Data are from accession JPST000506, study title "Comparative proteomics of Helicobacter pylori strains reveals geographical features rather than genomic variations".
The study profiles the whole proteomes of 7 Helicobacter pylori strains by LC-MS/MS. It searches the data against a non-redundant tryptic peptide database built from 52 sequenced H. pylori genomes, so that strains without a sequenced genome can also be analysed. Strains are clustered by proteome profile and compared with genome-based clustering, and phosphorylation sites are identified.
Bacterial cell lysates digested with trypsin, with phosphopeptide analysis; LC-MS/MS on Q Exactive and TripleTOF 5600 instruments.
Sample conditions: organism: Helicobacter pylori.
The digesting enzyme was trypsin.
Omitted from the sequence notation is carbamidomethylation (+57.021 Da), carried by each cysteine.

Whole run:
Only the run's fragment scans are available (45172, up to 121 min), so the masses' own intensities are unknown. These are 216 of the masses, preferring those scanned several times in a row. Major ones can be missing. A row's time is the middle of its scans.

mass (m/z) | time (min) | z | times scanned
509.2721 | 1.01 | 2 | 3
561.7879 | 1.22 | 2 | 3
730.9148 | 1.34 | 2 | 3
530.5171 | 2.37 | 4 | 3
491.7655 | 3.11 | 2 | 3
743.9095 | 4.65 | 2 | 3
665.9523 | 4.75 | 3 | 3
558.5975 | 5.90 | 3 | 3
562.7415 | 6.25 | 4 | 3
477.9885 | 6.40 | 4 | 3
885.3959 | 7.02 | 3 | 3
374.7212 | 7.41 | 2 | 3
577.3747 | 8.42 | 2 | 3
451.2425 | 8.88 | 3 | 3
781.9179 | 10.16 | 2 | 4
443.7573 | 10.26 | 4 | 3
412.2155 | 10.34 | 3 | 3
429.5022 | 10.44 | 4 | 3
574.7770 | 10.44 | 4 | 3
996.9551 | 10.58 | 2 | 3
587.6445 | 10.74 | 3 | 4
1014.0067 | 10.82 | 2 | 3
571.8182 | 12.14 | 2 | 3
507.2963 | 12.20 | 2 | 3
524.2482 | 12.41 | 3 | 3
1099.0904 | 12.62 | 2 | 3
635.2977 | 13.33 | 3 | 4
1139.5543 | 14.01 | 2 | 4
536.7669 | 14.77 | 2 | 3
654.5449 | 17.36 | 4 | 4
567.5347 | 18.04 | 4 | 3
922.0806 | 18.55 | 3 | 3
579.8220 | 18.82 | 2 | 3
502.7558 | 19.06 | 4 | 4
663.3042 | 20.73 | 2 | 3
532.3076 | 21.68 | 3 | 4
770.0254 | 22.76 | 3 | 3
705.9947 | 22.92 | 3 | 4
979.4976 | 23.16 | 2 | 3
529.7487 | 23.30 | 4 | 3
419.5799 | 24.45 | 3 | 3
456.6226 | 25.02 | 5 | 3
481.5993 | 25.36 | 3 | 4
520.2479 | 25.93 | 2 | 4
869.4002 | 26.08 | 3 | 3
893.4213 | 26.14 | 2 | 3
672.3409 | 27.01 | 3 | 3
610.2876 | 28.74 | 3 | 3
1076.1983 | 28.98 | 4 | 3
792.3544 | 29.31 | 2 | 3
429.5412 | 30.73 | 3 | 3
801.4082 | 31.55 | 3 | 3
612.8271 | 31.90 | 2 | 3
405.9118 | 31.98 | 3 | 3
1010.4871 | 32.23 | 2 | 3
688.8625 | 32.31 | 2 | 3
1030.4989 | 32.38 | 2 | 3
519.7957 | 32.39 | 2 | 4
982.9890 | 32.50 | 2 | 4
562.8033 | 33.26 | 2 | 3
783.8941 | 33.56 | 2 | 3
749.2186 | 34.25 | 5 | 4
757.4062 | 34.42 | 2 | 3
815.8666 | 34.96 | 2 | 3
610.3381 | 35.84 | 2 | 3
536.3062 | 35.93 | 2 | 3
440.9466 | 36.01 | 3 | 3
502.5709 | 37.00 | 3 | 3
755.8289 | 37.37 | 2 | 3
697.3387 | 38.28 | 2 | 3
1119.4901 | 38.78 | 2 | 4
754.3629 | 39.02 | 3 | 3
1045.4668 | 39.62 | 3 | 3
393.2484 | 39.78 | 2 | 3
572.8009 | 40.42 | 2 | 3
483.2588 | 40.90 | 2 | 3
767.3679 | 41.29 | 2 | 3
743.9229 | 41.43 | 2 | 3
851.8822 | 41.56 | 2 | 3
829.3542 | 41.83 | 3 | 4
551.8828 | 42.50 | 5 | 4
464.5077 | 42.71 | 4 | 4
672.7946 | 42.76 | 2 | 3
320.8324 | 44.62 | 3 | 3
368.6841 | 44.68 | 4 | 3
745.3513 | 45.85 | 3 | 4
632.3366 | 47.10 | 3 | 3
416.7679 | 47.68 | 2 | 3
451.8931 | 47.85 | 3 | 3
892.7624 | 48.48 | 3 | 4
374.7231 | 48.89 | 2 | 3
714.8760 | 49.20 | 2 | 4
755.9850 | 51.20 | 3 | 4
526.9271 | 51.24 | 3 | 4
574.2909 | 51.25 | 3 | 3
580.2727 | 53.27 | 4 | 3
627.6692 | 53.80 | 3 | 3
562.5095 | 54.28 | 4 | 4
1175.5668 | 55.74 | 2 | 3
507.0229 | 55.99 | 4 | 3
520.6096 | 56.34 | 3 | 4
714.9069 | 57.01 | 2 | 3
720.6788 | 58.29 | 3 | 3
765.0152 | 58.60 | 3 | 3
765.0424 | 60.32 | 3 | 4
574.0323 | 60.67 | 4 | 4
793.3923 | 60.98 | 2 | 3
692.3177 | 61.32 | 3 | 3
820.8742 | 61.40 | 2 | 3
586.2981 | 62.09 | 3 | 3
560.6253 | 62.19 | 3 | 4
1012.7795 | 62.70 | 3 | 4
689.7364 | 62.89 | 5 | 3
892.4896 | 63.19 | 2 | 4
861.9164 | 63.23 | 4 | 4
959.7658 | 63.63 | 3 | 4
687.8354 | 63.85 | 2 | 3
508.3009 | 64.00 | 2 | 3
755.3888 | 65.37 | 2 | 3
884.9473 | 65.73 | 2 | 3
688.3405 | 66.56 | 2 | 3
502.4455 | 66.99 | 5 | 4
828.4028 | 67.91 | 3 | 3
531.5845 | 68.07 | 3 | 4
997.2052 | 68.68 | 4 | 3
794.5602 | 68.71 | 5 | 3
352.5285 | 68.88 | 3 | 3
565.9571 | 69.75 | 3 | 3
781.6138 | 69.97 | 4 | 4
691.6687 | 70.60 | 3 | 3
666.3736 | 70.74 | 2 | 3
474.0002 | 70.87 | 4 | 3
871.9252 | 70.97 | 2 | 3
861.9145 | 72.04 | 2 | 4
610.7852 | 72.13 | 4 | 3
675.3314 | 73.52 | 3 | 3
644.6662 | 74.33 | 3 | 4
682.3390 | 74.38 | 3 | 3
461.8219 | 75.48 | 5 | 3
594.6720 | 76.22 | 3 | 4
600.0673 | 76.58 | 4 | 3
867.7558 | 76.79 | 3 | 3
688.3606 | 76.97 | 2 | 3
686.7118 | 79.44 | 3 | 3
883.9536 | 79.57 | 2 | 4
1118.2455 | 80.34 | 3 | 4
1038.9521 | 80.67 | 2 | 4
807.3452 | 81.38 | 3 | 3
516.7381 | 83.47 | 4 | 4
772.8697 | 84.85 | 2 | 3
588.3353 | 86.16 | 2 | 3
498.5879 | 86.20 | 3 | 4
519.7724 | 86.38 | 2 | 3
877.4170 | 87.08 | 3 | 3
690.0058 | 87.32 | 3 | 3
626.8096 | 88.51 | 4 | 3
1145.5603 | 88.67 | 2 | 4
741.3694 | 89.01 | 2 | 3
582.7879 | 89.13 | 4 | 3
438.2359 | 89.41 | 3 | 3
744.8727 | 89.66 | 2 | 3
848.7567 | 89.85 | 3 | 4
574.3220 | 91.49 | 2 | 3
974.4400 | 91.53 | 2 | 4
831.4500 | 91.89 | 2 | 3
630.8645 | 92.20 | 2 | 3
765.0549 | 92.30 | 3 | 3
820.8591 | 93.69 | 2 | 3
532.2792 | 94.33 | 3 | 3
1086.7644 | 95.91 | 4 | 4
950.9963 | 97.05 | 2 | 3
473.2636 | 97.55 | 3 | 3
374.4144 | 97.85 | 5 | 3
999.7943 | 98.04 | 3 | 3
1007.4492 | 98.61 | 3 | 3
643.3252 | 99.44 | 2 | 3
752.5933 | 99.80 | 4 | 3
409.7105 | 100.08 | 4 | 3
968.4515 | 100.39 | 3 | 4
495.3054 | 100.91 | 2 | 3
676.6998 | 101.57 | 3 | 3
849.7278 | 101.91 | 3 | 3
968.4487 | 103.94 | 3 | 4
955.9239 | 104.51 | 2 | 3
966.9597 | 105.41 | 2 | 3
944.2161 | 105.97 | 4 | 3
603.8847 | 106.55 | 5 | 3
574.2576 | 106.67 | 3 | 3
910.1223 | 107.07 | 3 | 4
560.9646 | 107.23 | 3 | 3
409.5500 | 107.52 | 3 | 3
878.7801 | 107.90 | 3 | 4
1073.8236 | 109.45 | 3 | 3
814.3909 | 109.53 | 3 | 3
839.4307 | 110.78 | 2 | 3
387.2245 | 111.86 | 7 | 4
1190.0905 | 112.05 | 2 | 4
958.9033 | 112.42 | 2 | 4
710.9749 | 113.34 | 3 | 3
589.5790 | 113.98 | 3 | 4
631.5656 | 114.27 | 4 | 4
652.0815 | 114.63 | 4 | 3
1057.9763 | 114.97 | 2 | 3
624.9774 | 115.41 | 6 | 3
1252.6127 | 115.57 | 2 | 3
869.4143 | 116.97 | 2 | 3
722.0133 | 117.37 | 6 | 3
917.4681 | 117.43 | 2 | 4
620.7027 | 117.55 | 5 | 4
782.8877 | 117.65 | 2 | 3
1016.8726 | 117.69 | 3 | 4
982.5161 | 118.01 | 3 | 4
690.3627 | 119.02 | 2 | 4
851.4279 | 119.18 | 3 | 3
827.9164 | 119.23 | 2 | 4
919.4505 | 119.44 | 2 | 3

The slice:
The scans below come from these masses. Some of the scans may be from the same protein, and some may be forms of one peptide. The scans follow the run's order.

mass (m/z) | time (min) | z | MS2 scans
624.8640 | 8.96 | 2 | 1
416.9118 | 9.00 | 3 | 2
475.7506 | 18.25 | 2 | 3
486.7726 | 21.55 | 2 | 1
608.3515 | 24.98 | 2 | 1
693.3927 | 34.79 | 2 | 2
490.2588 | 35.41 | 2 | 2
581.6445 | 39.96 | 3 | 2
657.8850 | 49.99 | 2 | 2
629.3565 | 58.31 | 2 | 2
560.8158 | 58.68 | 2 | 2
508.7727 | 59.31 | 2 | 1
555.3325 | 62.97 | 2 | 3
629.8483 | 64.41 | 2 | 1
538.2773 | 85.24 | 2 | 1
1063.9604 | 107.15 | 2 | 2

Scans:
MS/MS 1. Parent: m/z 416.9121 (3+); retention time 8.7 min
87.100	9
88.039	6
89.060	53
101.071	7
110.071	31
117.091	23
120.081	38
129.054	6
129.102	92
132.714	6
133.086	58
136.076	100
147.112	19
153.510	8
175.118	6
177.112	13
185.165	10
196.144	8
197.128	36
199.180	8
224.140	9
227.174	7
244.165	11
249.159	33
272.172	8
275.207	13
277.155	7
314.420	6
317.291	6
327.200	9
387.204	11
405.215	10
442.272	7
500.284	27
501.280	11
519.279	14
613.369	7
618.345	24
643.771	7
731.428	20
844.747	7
Peak annotations: 147.112: y1 +K, 275.207: y2 +K, 519.279: y4 +ED, 618.345: y5 +V, 731.428: y6 +L, 405.215: b3 +QLY, 129.102: y1-H2O, 224.140: b2-H2O, 387.204: b3-H2O, 500.284: b4-H2O, 613.369: b5-H2O, 101.071: a1, 88.039: imm(D), 136.076: imm(Y)
Assignment: QLYILVEDKK
Estimated probability: 99%
Alternative assignments: nothing close

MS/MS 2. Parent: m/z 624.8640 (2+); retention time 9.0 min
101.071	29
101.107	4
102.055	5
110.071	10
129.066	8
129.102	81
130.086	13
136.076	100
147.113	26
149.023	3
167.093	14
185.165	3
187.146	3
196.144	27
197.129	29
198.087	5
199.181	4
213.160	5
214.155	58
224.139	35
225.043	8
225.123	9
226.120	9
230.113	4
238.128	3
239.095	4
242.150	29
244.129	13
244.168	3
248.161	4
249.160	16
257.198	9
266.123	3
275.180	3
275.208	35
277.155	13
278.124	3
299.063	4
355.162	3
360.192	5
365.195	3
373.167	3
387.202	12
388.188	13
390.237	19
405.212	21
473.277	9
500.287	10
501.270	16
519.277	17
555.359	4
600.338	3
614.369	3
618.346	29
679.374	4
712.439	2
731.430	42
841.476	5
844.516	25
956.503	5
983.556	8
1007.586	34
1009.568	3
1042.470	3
The same neutral mass as scan 1, at another charge and at about the same time. Shared peaks include scan 1's b3, y1, y2, y4, y5 and y6.
Peak annotations: 147.113: y1 +K, 275.208: y2 +K, 390.237: y3 +D, 519.277: y4 +E, 618.346: y5 +V, 731.430: y6 +L, 844.516: y7 +I, 1007.586: y8 +Y, 242.150: b2 +QL, 405.212: b3 +Y, 129.102: y1-H2O, 130.086: y1-NH3, 257.198: y2-H2O, 600.338: y5-H2O, 224.139: b2-H2O, 225.123: b2-NH3, 387.202: b3-H2O, 388.188: b3-NH3, 500.287: b4-H2O, 501.270: b4-NH3, 712.439: b6-H2O, 841.476: b7-H2O, 956.503: b8-H2O, 101.071: a1, 214.155: a2, 185.165: LV-CO internal, 213.160: LV internal, 244.129: DK internal, 249.160: LY-CO internal, 277.155: LY internal, 101.107: imm(K), 102.055: imm(E), 136.076: imm(Y)
Assignment: QLYILVEDKK
Estimated probability: 99%
Alternative assignments: nothing close

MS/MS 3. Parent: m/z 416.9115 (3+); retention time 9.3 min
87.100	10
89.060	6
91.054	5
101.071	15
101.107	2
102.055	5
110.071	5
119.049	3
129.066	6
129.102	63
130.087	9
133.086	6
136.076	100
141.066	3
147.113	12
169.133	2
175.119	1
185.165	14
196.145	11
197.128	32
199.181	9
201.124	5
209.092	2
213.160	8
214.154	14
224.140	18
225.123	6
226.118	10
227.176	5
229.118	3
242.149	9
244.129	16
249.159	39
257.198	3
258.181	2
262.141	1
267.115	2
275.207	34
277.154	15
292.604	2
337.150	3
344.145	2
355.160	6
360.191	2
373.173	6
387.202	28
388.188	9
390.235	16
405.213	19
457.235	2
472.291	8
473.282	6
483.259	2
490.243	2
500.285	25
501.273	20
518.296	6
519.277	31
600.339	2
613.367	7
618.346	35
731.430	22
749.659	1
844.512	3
Same neutral mass as scan 2, at another charge and at about the same time. Shared peaks include scan 2's b3, y1, y2, y3, y4, y5, y6 and y7.
Peak annotations: 147.113: y1 +K, 275.207: y2 +K, 390.235: y3 +D, 519.277: y4 +E, 618.346: y5 +V, 731.430: y6 +L, 844.512: y7 +I, 242.149: b2 +QL, 405.213: b3 +Y, 518.296: b4 +I, 129.102: y1-H2O, 130.087: y1-NH3, 257.198: y2-H2O, 258.181: y2-NH3, 600.339: y5-H2O, 224.140: b2-H2O, 225.123: b2-NH3, 387.202: b3-H2O, 388.188: b3-NH3, 500.285: b4-H2O, 501.273: b4-NH3, 613.367: b5-H2O, 101.071: a1, 214.154: a2, 185.165: LV-CO internal, 199.181: IL-CO internal, 201.124: VE-CO internal, 213.160: LV internal, 227.176: IL internal, 229.118: VE internal, 244.129: DK internal, 249.159: LY-CO internal, 277.154: LY internal, 344.145: VED internal, 355.160: EDK-H2O internal, 373.173: EDK internal, 101.107: imm(K), 102.055: imm(E), 136.076: imm(Y)
Assignment: QLYILVEDKK
Estimated probability: 99%
Alternative assignments: nothing close

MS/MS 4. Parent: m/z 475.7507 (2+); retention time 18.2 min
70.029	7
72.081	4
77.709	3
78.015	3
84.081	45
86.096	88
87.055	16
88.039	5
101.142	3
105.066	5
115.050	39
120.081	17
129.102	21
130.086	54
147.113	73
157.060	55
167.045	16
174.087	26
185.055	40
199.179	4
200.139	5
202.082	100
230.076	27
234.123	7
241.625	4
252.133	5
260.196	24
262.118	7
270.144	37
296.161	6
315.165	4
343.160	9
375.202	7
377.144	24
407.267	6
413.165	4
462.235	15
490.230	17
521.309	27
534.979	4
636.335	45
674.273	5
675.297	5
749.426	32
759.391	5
Peak annotations: 147.113: y1 +K, 260.196: y2 +I, 407.267: y3 +F, 521.309: y4 +N, 636.335: y5 +D, 749.426: y6 +L, 202.082: b2 +SN, 315.165: b3 +L, 129.102: y1-H2O, 130.086: y1-NH3, 185.055: b2-NH3, 413.165: b4-NH3, 674.273: b6-NH3, 174.087: a2, 230.076: DN internal, 234.123: NF-CO internal, 262.118: NF internal, 343.160: NLD internal, 375.202: NFI internal, 377.144: DNF internal, 490.230: LDNF internal, 84.081: imm(K-NH3), 86.096: imm(L/I), 87.055: imm(N), 88.039: imm(D), 120.081: imm(F)
Assignment: SNLDNFIK
Estimated probability: 99%
Alternative assignments: nothing close

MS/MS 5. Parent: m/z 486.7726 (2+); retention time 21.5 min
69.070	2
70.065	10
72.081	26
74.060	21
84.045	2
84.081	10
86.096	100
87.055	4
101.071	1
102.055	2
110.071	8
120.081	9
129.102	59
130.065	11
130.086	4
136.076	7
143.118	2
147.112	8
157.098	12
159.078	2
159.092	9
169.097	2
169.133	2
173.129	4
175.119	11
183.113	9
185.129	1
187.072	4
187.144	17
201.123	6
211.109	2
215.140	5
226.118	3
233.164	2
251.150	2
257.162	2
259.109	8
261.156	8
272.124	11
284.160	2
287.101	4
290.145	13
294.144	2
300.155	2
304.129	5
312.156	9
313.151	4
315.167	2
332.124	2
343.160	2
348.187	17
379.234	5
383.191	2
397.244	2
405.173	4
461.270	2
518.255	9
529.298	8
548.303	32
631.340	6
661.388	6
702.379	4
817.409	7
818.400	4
Peak annotations: 147.112: y1 +K, 261.156: y2 +N, 348.187: y3 +S, 461.270: y4 +I, 548.303: y5 +S, 661.388: y6 +I, 211.109: b2 +[Gln->pyro-Glu]-QV, 312.156: b3 +T, 129.102: y1-H2O, 130.086: y1-NH3, 294.144: b3-H2O, 84.045: a1, 183.113: a2, 284.160: a3, 173.129: VT-CO internal, 187.144: TI-CO internal, 201.123: VT internal, 215.140: TI internal, 315.167: ISN internal, 72.081: imm(V), 74.060: imm(T), 84.081: imm(K-NH3), 86.096: imm(L/I), 87.055: imm(N), 101.071: imm(Q)
Assignment: [Gln->pyro-Glu]-QVTISISNK
Estimated probability: 99%
Alternative assignments: nothing close
Likely interfering peptide: GVDALLDDR [z=2] - 157.098: b2, 175.119: y1, 272.124: b3, 290.145: y2, 343.160: b4, 405.173: y3, 518.255: y4, 631.340: y5, 702.379: y6, 817.409: y7

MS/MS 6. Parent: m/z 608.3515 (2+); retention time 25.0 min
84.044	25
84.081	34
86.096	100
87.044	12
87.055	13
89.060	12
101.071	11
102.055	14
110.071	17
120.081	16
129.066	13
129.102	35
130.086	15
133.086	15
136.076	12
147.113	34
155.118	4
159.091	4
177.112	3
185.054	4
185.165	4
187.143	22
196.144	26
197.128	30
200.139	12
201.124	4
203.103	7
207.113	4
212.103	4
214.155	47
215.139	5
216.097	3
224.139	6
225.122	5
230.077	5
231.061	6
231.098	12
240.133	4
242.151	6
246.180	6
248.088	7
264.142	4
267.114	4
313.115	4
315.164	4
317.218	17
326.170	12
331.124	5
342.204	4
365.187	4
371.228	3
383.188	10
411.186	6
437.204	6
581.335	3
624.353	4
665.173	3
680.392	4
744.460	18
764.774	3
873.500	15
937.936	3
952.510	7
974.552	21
Peak annotations: 147.113: y1 +K, 246.180: y2 +V, 317.218: y3 +A, 744.460: y7, 873.500: y8 +E, 974.552: y9 +T, 242.151: b2 +QI, 129.102: y1-H2O, 130.086: y1-NH3, 224.139: b2-H2O, 225.122: b2-NH3, 326.170: b3-NH3, 952.510: b9-H2O, 101.071: a1, 214.155: a2, 187.143: IT-CO internal, 197.128: IT-H2O internal, 201.124: SL internal, 203.103: TE-CO internal, 215.139: IT internal, 231.098: TE internal, 315.164: SLN internal, 84.044: imm(E-H2O), 84.081: imm(K-NH3), 86.096: imm(L/I), 87.055: imm(N), 102.055: imm(E)
Assignment: QITESLNIAVK
Estimated probability: 99%
Alternative assignments: nothing close

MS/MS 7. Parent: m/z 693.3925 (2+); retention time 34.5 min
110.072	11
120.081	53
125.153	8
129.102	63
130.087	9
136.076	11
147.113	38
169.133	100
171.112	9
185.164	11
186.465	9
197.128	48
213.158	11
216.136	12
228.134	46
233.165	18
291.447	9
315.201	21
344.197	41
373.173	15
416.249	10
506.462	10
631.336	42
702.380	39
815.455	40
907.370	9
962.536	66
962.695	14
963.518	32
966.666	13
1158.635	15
Peak annotations: 147.113: y1 +K, 315.201: y3 +PA, 416.249: y4 +T, 631.336: y6 +SQ, 702.380: y7 +A, 815.455: y8 +I, 962.536: y9 +F, 1158.635: y11 +PV, 228.134: b2 +LN, 129.102: y1-H2O, 130.087: y1-NH3, 169.133: PV-CO internal, 197.128: PV internal, 344.197: PVF internal, 120.081: imm(F)
Assignment: LNPVFIASQTPAK
Estimated probability: 99%
Alternative assignments: nothing close

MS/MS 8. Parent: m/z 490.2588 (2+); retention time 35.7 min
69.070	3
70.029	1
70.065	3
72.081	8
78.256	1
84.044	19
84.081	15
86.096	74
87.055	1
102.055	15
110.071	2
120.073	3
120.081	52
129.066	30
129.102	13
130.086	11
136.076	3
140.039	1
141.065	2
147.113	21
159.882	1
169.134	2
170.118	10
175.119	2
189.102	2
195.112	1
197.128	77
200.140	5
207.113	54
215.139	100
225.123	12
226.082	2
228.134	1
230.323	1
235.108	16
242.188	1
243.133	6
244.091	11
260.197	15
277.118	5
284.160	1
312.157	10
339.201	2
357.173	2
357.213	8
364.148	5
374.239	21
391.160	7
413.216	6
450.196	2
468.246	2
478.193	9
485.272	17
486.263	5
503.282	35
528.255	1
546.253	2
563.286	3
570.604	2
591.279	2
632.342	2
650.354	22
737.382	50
Peak annotations: 147.113: y1 +K, 260.197: y2 +L, 374.239: y3 +N, 503.282: y4 +E, 650.354: y5 +F, 737.382: y6 +S, 243.133: b2 +EI, 129.102: y1-H2O, 130.086: y1-NH3, 242.188: y2-H2O, 357.213: y3-NH3, 485.272: y4-H2O, 632.342: y5-H2O, 225.123: b2-H2O, 312.157: b3-H2O, 102.055: a1, 215.139: a2, 200.140: NL-CO internal, 207.113: SF-CO internal, 226.082: EN-H2O internal, 228.134: NL internal, 235.108: SF internal, 244.091: EN internal, 277.118: FE internal, 364.148: SFE internal, 391.160: FEN internal, 478.193: SFEN internal, 84.044: imm(E-H2O), 84.081: imm(K-NH3), 86.096: imm(L/I), 87.055: imm(N), 120.081: imm(F)
Assignment: EISFENLK
Estimated probability: 98%
Alternative assignments: nothing close

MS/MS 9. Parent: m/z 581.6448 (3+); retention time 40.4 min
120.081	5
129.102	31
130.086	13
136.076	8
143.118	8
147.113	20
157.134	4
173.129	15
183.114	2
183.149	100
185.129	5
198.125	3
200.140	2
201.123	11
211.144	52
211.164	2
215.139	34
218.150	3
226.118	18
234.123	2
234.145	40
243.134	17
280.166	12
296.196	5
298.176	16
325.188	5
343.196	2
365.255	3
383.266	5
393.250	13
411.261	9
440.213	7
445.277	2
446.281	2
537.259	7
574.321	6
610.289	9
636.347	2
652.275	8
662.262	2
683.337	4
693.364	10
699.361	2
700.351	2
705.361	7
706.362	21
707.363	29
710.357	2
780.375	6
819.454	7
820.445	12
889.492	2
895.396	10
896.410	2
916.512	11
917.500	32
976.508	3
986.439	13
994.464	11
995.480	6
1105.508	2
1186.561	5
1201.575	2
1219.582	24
Peak annotations: 147.113: y1 +K, 234.145: y2 +S, 537.259: y5 +STD, 652.275: y6 +D, 780.375: y7 +K, 895.396: y8 +D, 994.464: y9 +V, 1219.582: y11 +PQ, 610.289: y11²⁺, 710.357: y13²⁺ +SI, 211.144: b2 +LP, 411.261: b4 +IS, 129.102: y1-H2O, 130.086: y1-NH3, 1105.508: y10-NH3, 1201.575: y11-H2O, 393.250: b4-H2O, 183.149: a2, 383.266: a4, 173.129: IS-CO internal, 183.114: IS-H2O internal, 198.125: PQ-CO internal, 201.123: IS internal, 226.118: PQ internal, 280.166: PIS-H2O internal, 298.176: PIS internal, 325.188: PQV internal, 343.196: VDK internal, 440.213: PQVD internal, 683.337: PQVDKD internal
Assignment: LPISIPQVDKDSTDSK
Estimated probability: 99%
Alternative assignments: nothing close

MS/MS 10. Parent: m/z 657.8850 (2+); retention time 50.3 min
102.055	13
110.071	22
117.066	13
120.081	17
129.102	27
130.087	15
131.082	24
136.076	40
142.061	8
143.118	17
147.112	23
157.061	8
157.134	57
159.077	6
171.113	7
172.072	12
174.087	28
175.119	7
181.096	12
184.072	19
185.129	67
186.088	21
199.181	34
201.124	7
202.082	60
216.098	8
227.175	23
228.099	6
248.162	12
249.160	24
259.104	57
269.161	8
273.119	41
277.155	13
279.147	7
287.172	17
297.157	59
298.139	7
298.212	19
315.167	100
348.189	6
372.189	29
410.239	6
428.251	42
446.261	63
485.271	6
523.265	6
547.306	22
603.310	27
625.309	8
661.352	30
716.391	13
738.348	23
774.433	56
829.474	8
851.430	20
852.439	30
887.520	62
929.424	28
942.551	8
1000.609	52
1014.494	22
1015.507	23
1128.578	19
Peak annotations: 147.112: y1 +K, 248.162: y2 +T, 446.261: y4 +PT, 547.306: y5 +T, 661.352: y6 +N, 774.433: y7 +L, 887.520: y8 +I, 1000.609: y9 +L, 202.082: b2 +NS, 315.167: b3 +I, 428.251: b4 +L, 129.102: y1-H2O, 130.087: y1-NH3, 184.072: b2-H2O, 297.157: b3-H2O, 298.139: b3-NH3, 410.239: b4-H2O, 174.087: a2, 287.172: a3, 199.181: IL-CO internal, 201.124: SI internal, 216.098: NT internal, 227.175: IL internal
Assignment: NSILILNTPTTK
Estimated probability: 99%
Alternative assignments: nothing close

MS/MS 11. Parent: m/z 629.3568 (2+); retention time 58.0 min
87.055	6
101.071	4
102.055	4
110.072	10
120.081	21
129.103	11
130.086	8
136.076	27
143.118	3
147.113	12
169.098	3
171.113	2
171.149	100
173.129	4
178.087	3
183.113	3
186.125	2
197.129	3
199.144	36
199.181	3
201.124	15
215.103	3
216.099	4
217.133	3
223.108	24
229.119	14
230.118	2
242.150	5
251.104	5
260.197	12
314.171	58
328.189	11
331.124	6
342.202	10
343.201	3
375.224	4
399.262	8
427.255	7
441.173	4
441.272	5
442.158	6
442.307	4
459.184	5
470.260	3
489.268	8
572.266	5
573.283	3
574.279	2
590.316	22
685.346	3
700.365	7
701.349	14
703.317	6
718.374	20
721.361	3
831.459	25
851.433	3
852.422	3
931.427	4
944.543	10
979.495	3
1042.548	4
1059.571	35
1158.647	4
Peak annotations: 147.113: y1 +K, 260.197: y2 +L, 375.224: y3 +D, 489.268: y4 +N, 590.316: y5 +T, 718.374: y6 +Q, 831.459: y7 +L, 944.543: y8 +L, 1059.571: y9 +D, 1158.647: y10 +V, 199.144: b2 +VV, 314.171: b3 +D, 427.255: b4 +L, 129.103: y1-H2O, 130.086: y1-NH3, 573.283: y5-NH3, 700.365: y6-H2O, 701.349: y6-NH3, 1042.548: y9-NH3, 171.149: a2, 399.262: a4, 201.124: DL-CO internal, 215.103: VD internal, 216.099: TN internal, 229.119: DL internal, 242.150: LQ internal, 328.189: VDL internal, 331.124: TND internal, 342.202: DLL internal, 441.272: VDLL internal, 459.184: QTND internal, 470.260: DLLQ internal, 87.055: imm(N), 101.071: imm(Q)
Assignment: VVDLLQTNDLK
Estimated probability: 99%
Alternative assignments: nothing close

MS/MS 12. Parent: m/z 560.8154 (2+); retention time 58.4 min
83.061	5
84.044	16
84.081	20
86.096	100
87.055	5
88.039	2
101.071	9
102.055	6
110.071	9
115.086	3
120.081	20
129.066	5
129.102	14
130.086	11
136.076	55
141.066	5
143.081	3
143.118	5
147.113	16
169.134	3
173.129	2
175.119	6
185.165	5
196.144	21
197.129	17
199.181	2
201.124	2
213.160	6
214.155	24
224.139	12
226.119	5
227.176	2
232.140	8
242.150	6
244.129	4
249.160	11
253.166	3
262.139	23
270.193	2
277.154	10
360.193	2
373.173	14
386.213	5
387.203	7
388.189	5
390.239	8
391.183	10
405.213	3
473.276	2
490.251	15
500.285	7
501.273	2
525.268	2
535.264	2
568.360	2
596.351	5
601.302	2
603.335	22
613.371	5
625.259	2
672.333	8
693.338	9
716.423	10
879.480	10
Relative to scan 3, the neutral mass is about 128.10 Da lighter. Recurring here: scan 3's b2, b3 and y1. Moved by the same mass: scan 3's y3 to 262.139 (y2 here), y4 to 391.183 (y3 here), y5 to 490.251 (y4 here), y6 to 603.335 (y5 here), y7 to 716.423 (y6 here).
Peak annotations: 147.113: y1 +K, 262.139: y2 +D, 391.183: y3 +E, 490.251: y4 +V, 603.335: y5 +L, 716.423: y6 +I, 879.480: y7 +Y, 242.150: b2 +QL, 405.213: b3 +Y, 129.102: y1-H2O, 130.086: y1-NH3, 244.129: y2-H2O, 373.173: y3-H2O, 224.139: b2-H2O, 387.203: b3-H2O, 388.189: b3-NH3, 500.285: b4-H2O, 501.273: b4-NH3, 613.371: b5-H2O, 101.071: a1, 214.155: a2, 185.165: LV-CO internal, 199.181: IL-CO internal, 213.160: LV internal, 227.176: IL internal, 249.160: LY-CO internal, 277.154: LY internal, 390.239: LYI internal, 84.044: imm(E-H2O), 84.081: imm(K-NH3), 86.096: imm(L/I), 88.039: imm(D), 102.055: imm(E), 136.076: imm(Y)
Assignment: QLYILVEDK
Estimated probability: 99%
Alternative assignments: nothing close

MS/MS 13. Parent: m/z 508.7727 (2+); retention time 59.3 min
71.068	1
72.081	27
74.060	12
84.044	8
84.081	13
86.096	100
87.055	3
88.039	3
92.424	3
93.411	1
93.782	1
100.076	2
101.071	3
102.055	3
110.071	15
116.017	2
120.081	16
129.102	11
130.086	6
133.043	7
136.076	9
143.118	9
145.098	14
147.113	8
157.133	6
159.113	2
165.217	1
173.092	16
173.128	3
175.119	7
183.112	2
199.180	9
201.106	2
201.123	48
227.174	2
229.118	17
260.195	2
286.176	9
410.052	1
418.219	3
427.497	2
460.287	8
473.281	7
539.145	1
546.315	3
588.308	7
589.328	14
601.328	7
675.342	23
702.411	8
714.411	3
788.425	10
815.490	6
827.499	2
Peak annotations: 473.281: y4, 588.308: y5 +D, 675.342: y6 +S, 788.425: y7 +L, 229.118: b2 +DL, 88.039: a1, 201.123: a2, 199.180: LL-CO internal, 227.174: LL internal, 86.096: imm(L/I), 87.055: imm(N)
Assignment: DLLSDNLRA
Estimated probability: 75%
Alternative assignments: nothing close

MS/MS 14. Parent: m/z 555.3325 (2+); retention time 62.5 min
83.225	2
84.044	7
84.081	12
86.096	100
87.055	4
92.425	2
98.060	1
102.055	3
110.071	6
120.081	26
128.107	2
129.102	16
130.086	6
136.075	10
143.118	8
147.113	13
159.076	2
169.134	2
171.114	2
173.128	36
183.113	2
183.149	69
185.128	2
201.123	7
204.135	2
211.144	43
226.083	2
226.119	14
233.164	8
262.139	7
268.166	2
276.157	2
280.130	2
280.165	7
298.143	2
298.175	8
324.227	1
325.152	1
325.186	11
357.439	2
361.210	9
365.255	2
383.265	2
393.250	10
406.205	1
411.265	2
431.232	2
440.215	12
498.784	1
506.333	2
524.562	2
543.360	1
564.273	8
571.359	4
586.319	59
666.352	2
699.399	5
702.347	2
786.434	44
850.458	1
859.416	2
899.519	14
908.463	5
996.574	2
Against scan 9, this peptide measures about 633.26 Da lighter. Shared peaks include that scan's b2, b4 and y1. Shifted by that mass: scan 9's y8 to 262.139 (y2 here), y9 to 361.210 (y3 here), y11 to 586.319 (y5 here).
Peak annotations: 147.113: y1 +K, 262.139: y2 +D, 361.210: y3 +V, 586.319: y5 +PQ, 699.399: y6 +I, 786.434: y7 +S, 899.519: y8 +I, 996.574: y9 +P, 498.784: y9²⁺, 211.144: b2 +LP, 324.227: b3 +I, 411.265: b4 +S, 129.102: y1-H2O, 130.086: y1-NH3, 393.250: b4-H2O, 506.333: b5-H2O, 183.149: a2, 383.265: a4, 173.128: IS-CO internal, 183.113: IS-H2O internal, 201.123: IS internal, 226.119: PQ internal, 280.165: PIS-H2O internal, 298.175: PIS internal, 325.186: PQV internal, 440.215: PQVD internal, 84.044: imm(Q-NH3), 84.081: imm(K-NH3), 86.096: imm(L/I)
Assignment: LPISIPQVDK
Estimated probability: 99%
Alternative assignments: nothing close

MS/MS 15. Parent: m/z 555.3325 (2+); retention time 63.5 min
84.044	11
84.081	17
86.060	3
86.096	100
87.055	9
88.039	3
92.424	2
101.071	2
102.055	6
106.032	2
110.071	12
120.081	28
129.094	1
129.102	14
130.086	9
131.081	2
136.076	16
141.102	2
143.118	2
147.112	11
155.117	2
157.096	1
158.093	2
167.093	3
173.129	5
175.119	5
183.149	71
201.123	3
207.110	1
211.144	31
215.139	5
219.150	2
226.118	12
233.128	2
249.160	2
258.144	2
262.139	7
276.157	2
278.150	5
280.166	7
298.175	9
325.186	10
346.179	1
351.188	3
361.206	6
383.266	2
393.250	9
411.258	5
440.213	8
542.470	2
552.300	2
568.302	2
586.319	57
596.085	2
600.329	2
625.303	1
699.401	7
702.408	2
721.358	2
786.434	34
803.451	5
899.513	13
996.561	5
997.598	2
The same precursor as scan 14. The peaks in common include scan 14's y1, y2, y3, y5, y6, y7, y8 and y9.
Peak annotations: 147.112: y1 +K, 262.139: y2 +D, 361.206: y3 +V, 586.319: y5 +PQ, 699.401: y6 +I, 786.434: y7 +S, 899.513: y8 +I, 996.561: y9 +P, 211.144: b2 +LP, 411.258: b4 +IS, 129.102: y1-H2O, 130.086: y1-NH3, 568.302: y5-H2O, 393.250: b4-H2O, 183.149: a2, 383.266: a4, 173.129: IS-CO internal, 201.123: IS internal, 226.118: PQ internal, 280.166: PIS-H2O internal, 298.175: PIS internal, 325.186: PQV internal, 440.213: PQVD internal, 84.044: imm(Q-NH3), 84.081: imm(K-NH3), 86.096: imm(L/I), 88.039: imm(D), 101.071: imm(Q)
Assignment: LPISIPQVDK
Estimated probability: 99%
Alternative assignments: nothing close

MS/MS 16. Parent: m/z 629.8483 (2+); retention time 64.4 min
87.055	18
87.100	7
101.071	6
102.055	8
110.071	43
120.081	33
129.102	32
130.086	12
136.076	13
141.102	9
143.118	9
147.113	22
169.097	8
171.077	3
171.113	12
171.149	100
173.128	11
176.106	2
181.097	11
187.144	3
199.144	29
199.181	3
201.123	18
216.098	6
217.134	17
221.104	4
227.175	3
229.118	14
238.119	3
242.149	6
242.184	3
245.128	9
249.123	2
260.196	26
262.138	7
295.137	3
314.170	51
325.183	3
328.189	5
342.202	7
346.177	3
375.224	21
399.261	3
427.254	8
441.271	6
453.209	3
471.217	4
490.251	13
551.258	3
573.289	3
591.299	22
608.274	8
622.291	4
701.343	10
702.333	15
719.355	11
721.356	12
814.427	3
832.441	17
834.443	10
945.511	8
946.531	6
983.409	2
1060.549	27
Compared with scan 11, this peptide measures about 0.98 Da heavier. Recurring here: scan 11's b2, b3, b4, y1, y2 and y3. Moved by the same mass: scan 11's y4 to 490.251, y5 to 591.299, y6 to 719.355, y7 to 832.441, y9 to 1060.549.
Peak annotations: 147.113: y1 +K, 260.196: y2 +L, 375.224: y3 +D, 490.251: y4 +N[Deamidated], 591.299: y5 +T, 719.355: y6 +Q, 832.441: y7 +L, 1060.549: y9 +DL, 199.144: b2 +VV, 314.170: b3 +D, 427.254: b4 +L, 129.102: y1-H2O, 130.086: y1-NH3, 242.184: y2-H2O, 573.289: y5-H2O, 701.343: y6-H2O, 702.333: y6-NH3, 814.427: y7-H2O, 171.149: a2, 399.261: a4, 199.181: LL-CO internal, 201.123: DL-CO internal, 227.175: LL internal, 229.118: DL internal, 242.149: LQ internal, 328.189: VDL internal, 342.202: DLL internal, 441.271: VDLL internal, 101.071: imm(Q)
Assignment: VVDLLQTN[Deamidated]DLK
Estimated probability: 99%
Alternative assignments: nothing close

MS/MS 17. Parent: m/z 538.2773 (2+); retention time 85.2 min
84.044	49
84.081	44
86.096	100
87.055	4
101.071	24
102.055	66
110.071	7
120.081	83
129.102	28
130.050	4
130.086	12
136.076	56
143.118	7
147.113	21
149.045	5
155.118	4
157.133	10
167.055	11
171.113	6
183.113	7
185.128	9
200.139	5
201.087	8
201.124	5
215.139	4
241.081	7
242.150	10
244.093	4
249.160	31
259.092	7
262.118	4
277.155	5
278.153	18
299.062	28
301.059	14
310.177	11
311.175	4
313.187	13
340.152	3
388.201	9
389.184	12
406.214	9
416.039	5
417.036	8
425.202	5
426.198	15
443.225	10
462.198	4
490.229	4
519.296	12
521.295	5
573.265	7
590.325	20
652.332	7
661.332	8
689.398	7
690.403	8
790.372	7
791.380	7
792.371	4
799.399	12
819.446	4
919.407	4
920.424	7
Peak annotations: 147.113: y1 +K, 310.177: y2 +Y, 425.202: y3 +D, 652.332: y6 +GGI, 799.399: y7 +F, 277.155: b2 +LY, 129.102: y1-H2O, 130.086: y1-NH3, 406.214: b3-H2O, 249.160: a2, 262.118: FGG internal, 84.081: imm(K-NH3), 86.096: imm(L/I), 120.081: imm(F), 136.076: imm(Y)
Assignment: LYFGGIDYK
Estimated probability: 98%
Alternative assignments: nothing close

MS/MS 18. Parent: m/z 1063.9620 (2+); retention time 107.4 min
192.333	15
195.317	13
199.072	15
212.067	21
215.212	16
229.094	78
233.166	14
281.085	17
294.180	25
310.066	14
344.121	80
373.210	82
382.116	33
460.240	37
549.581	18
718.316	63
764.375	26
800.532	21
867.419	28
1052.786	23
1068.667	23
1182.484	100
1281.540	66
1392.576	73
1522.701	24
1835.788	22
Peak annotations: 373.210: y3 +PEK, 460.240: y4 +S, 1182.484: y10, 1281.540: y11 +V, 1522.701: y13 +IQ, 229.094: b2 +NN, 344.121: b3 +D, 718.316: b6 +FNI, 212.067: b2-NH3, 1392.576: b12-NH3
Assignment: NNDFNIQVFDSDEESPEK
Estimated probability: 90%
Alternative assignments: nothing close

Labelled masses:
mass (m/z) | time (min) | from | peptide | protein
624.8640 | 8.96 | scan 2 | QLYILVEDKK | HP_1446
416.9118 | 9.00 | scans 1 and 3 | QLYILVEDKK | HP_1446
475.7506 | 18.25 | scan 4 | SNLDNFIK | HP_1446
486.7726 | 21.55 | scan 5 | [Gln->pyro-Glu]-QVTISISNK | a variant or close relative of HP_1446
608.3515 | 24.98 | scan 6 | QITESLNIAVK | a variant or close relative of IS701 family transposase (A0ABD4B641)
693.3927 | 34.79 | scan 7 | LNPVFIASQTPAK | IS701 family transposase (A0ABD4B641)
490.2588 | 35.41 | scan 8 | EISFENLK | HP_1446
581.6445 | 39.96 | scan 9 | LPISIPQVDKDSTDSK | HP_1446
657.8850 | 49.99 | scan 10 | NSILILNTPTTK | IS701 family transposase (A0ABD4B641)
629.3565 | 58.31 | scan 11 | VVDLLQTNDLK | HP_1446 (or a close relative)
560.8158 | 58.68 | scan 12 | QLYILVEDK | HP_1446
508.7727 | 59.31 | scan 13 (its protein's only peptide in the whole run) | DLLSDNLRA (uncertain) | Uncharacterized protein (A0ABD4B2Z1), if the peptide is right (rests on one peptide)
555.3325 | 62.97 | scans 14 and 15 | LPISIPQVDK | HP_1446
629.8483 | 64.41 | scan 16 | VVDLLQTN[Deamidated]DLK | HP_1446 (or a close relative)
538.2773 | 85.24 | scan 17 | LYFGGIDYK | IS701 family transposase (A0ABD4B641)
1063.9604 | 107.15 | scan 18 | NNDFNIQVFDSDEESPEK | IS701 family transposase (A0ABD4B641)

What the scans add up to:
- Scans 1, 2, 3, 4, 5, 8, 9, 11, 12, 14, 15 and 16: 8 peptides of Putative biopolymer transport protein ExbD-like 2 (HP_1446, P64101) or of its close relatives.
- Scans 6, 7, 10, 17 and 18: 5 peptides of IS701 family transposase (AM496_03775, A0ABD4B641) or of its close relatives.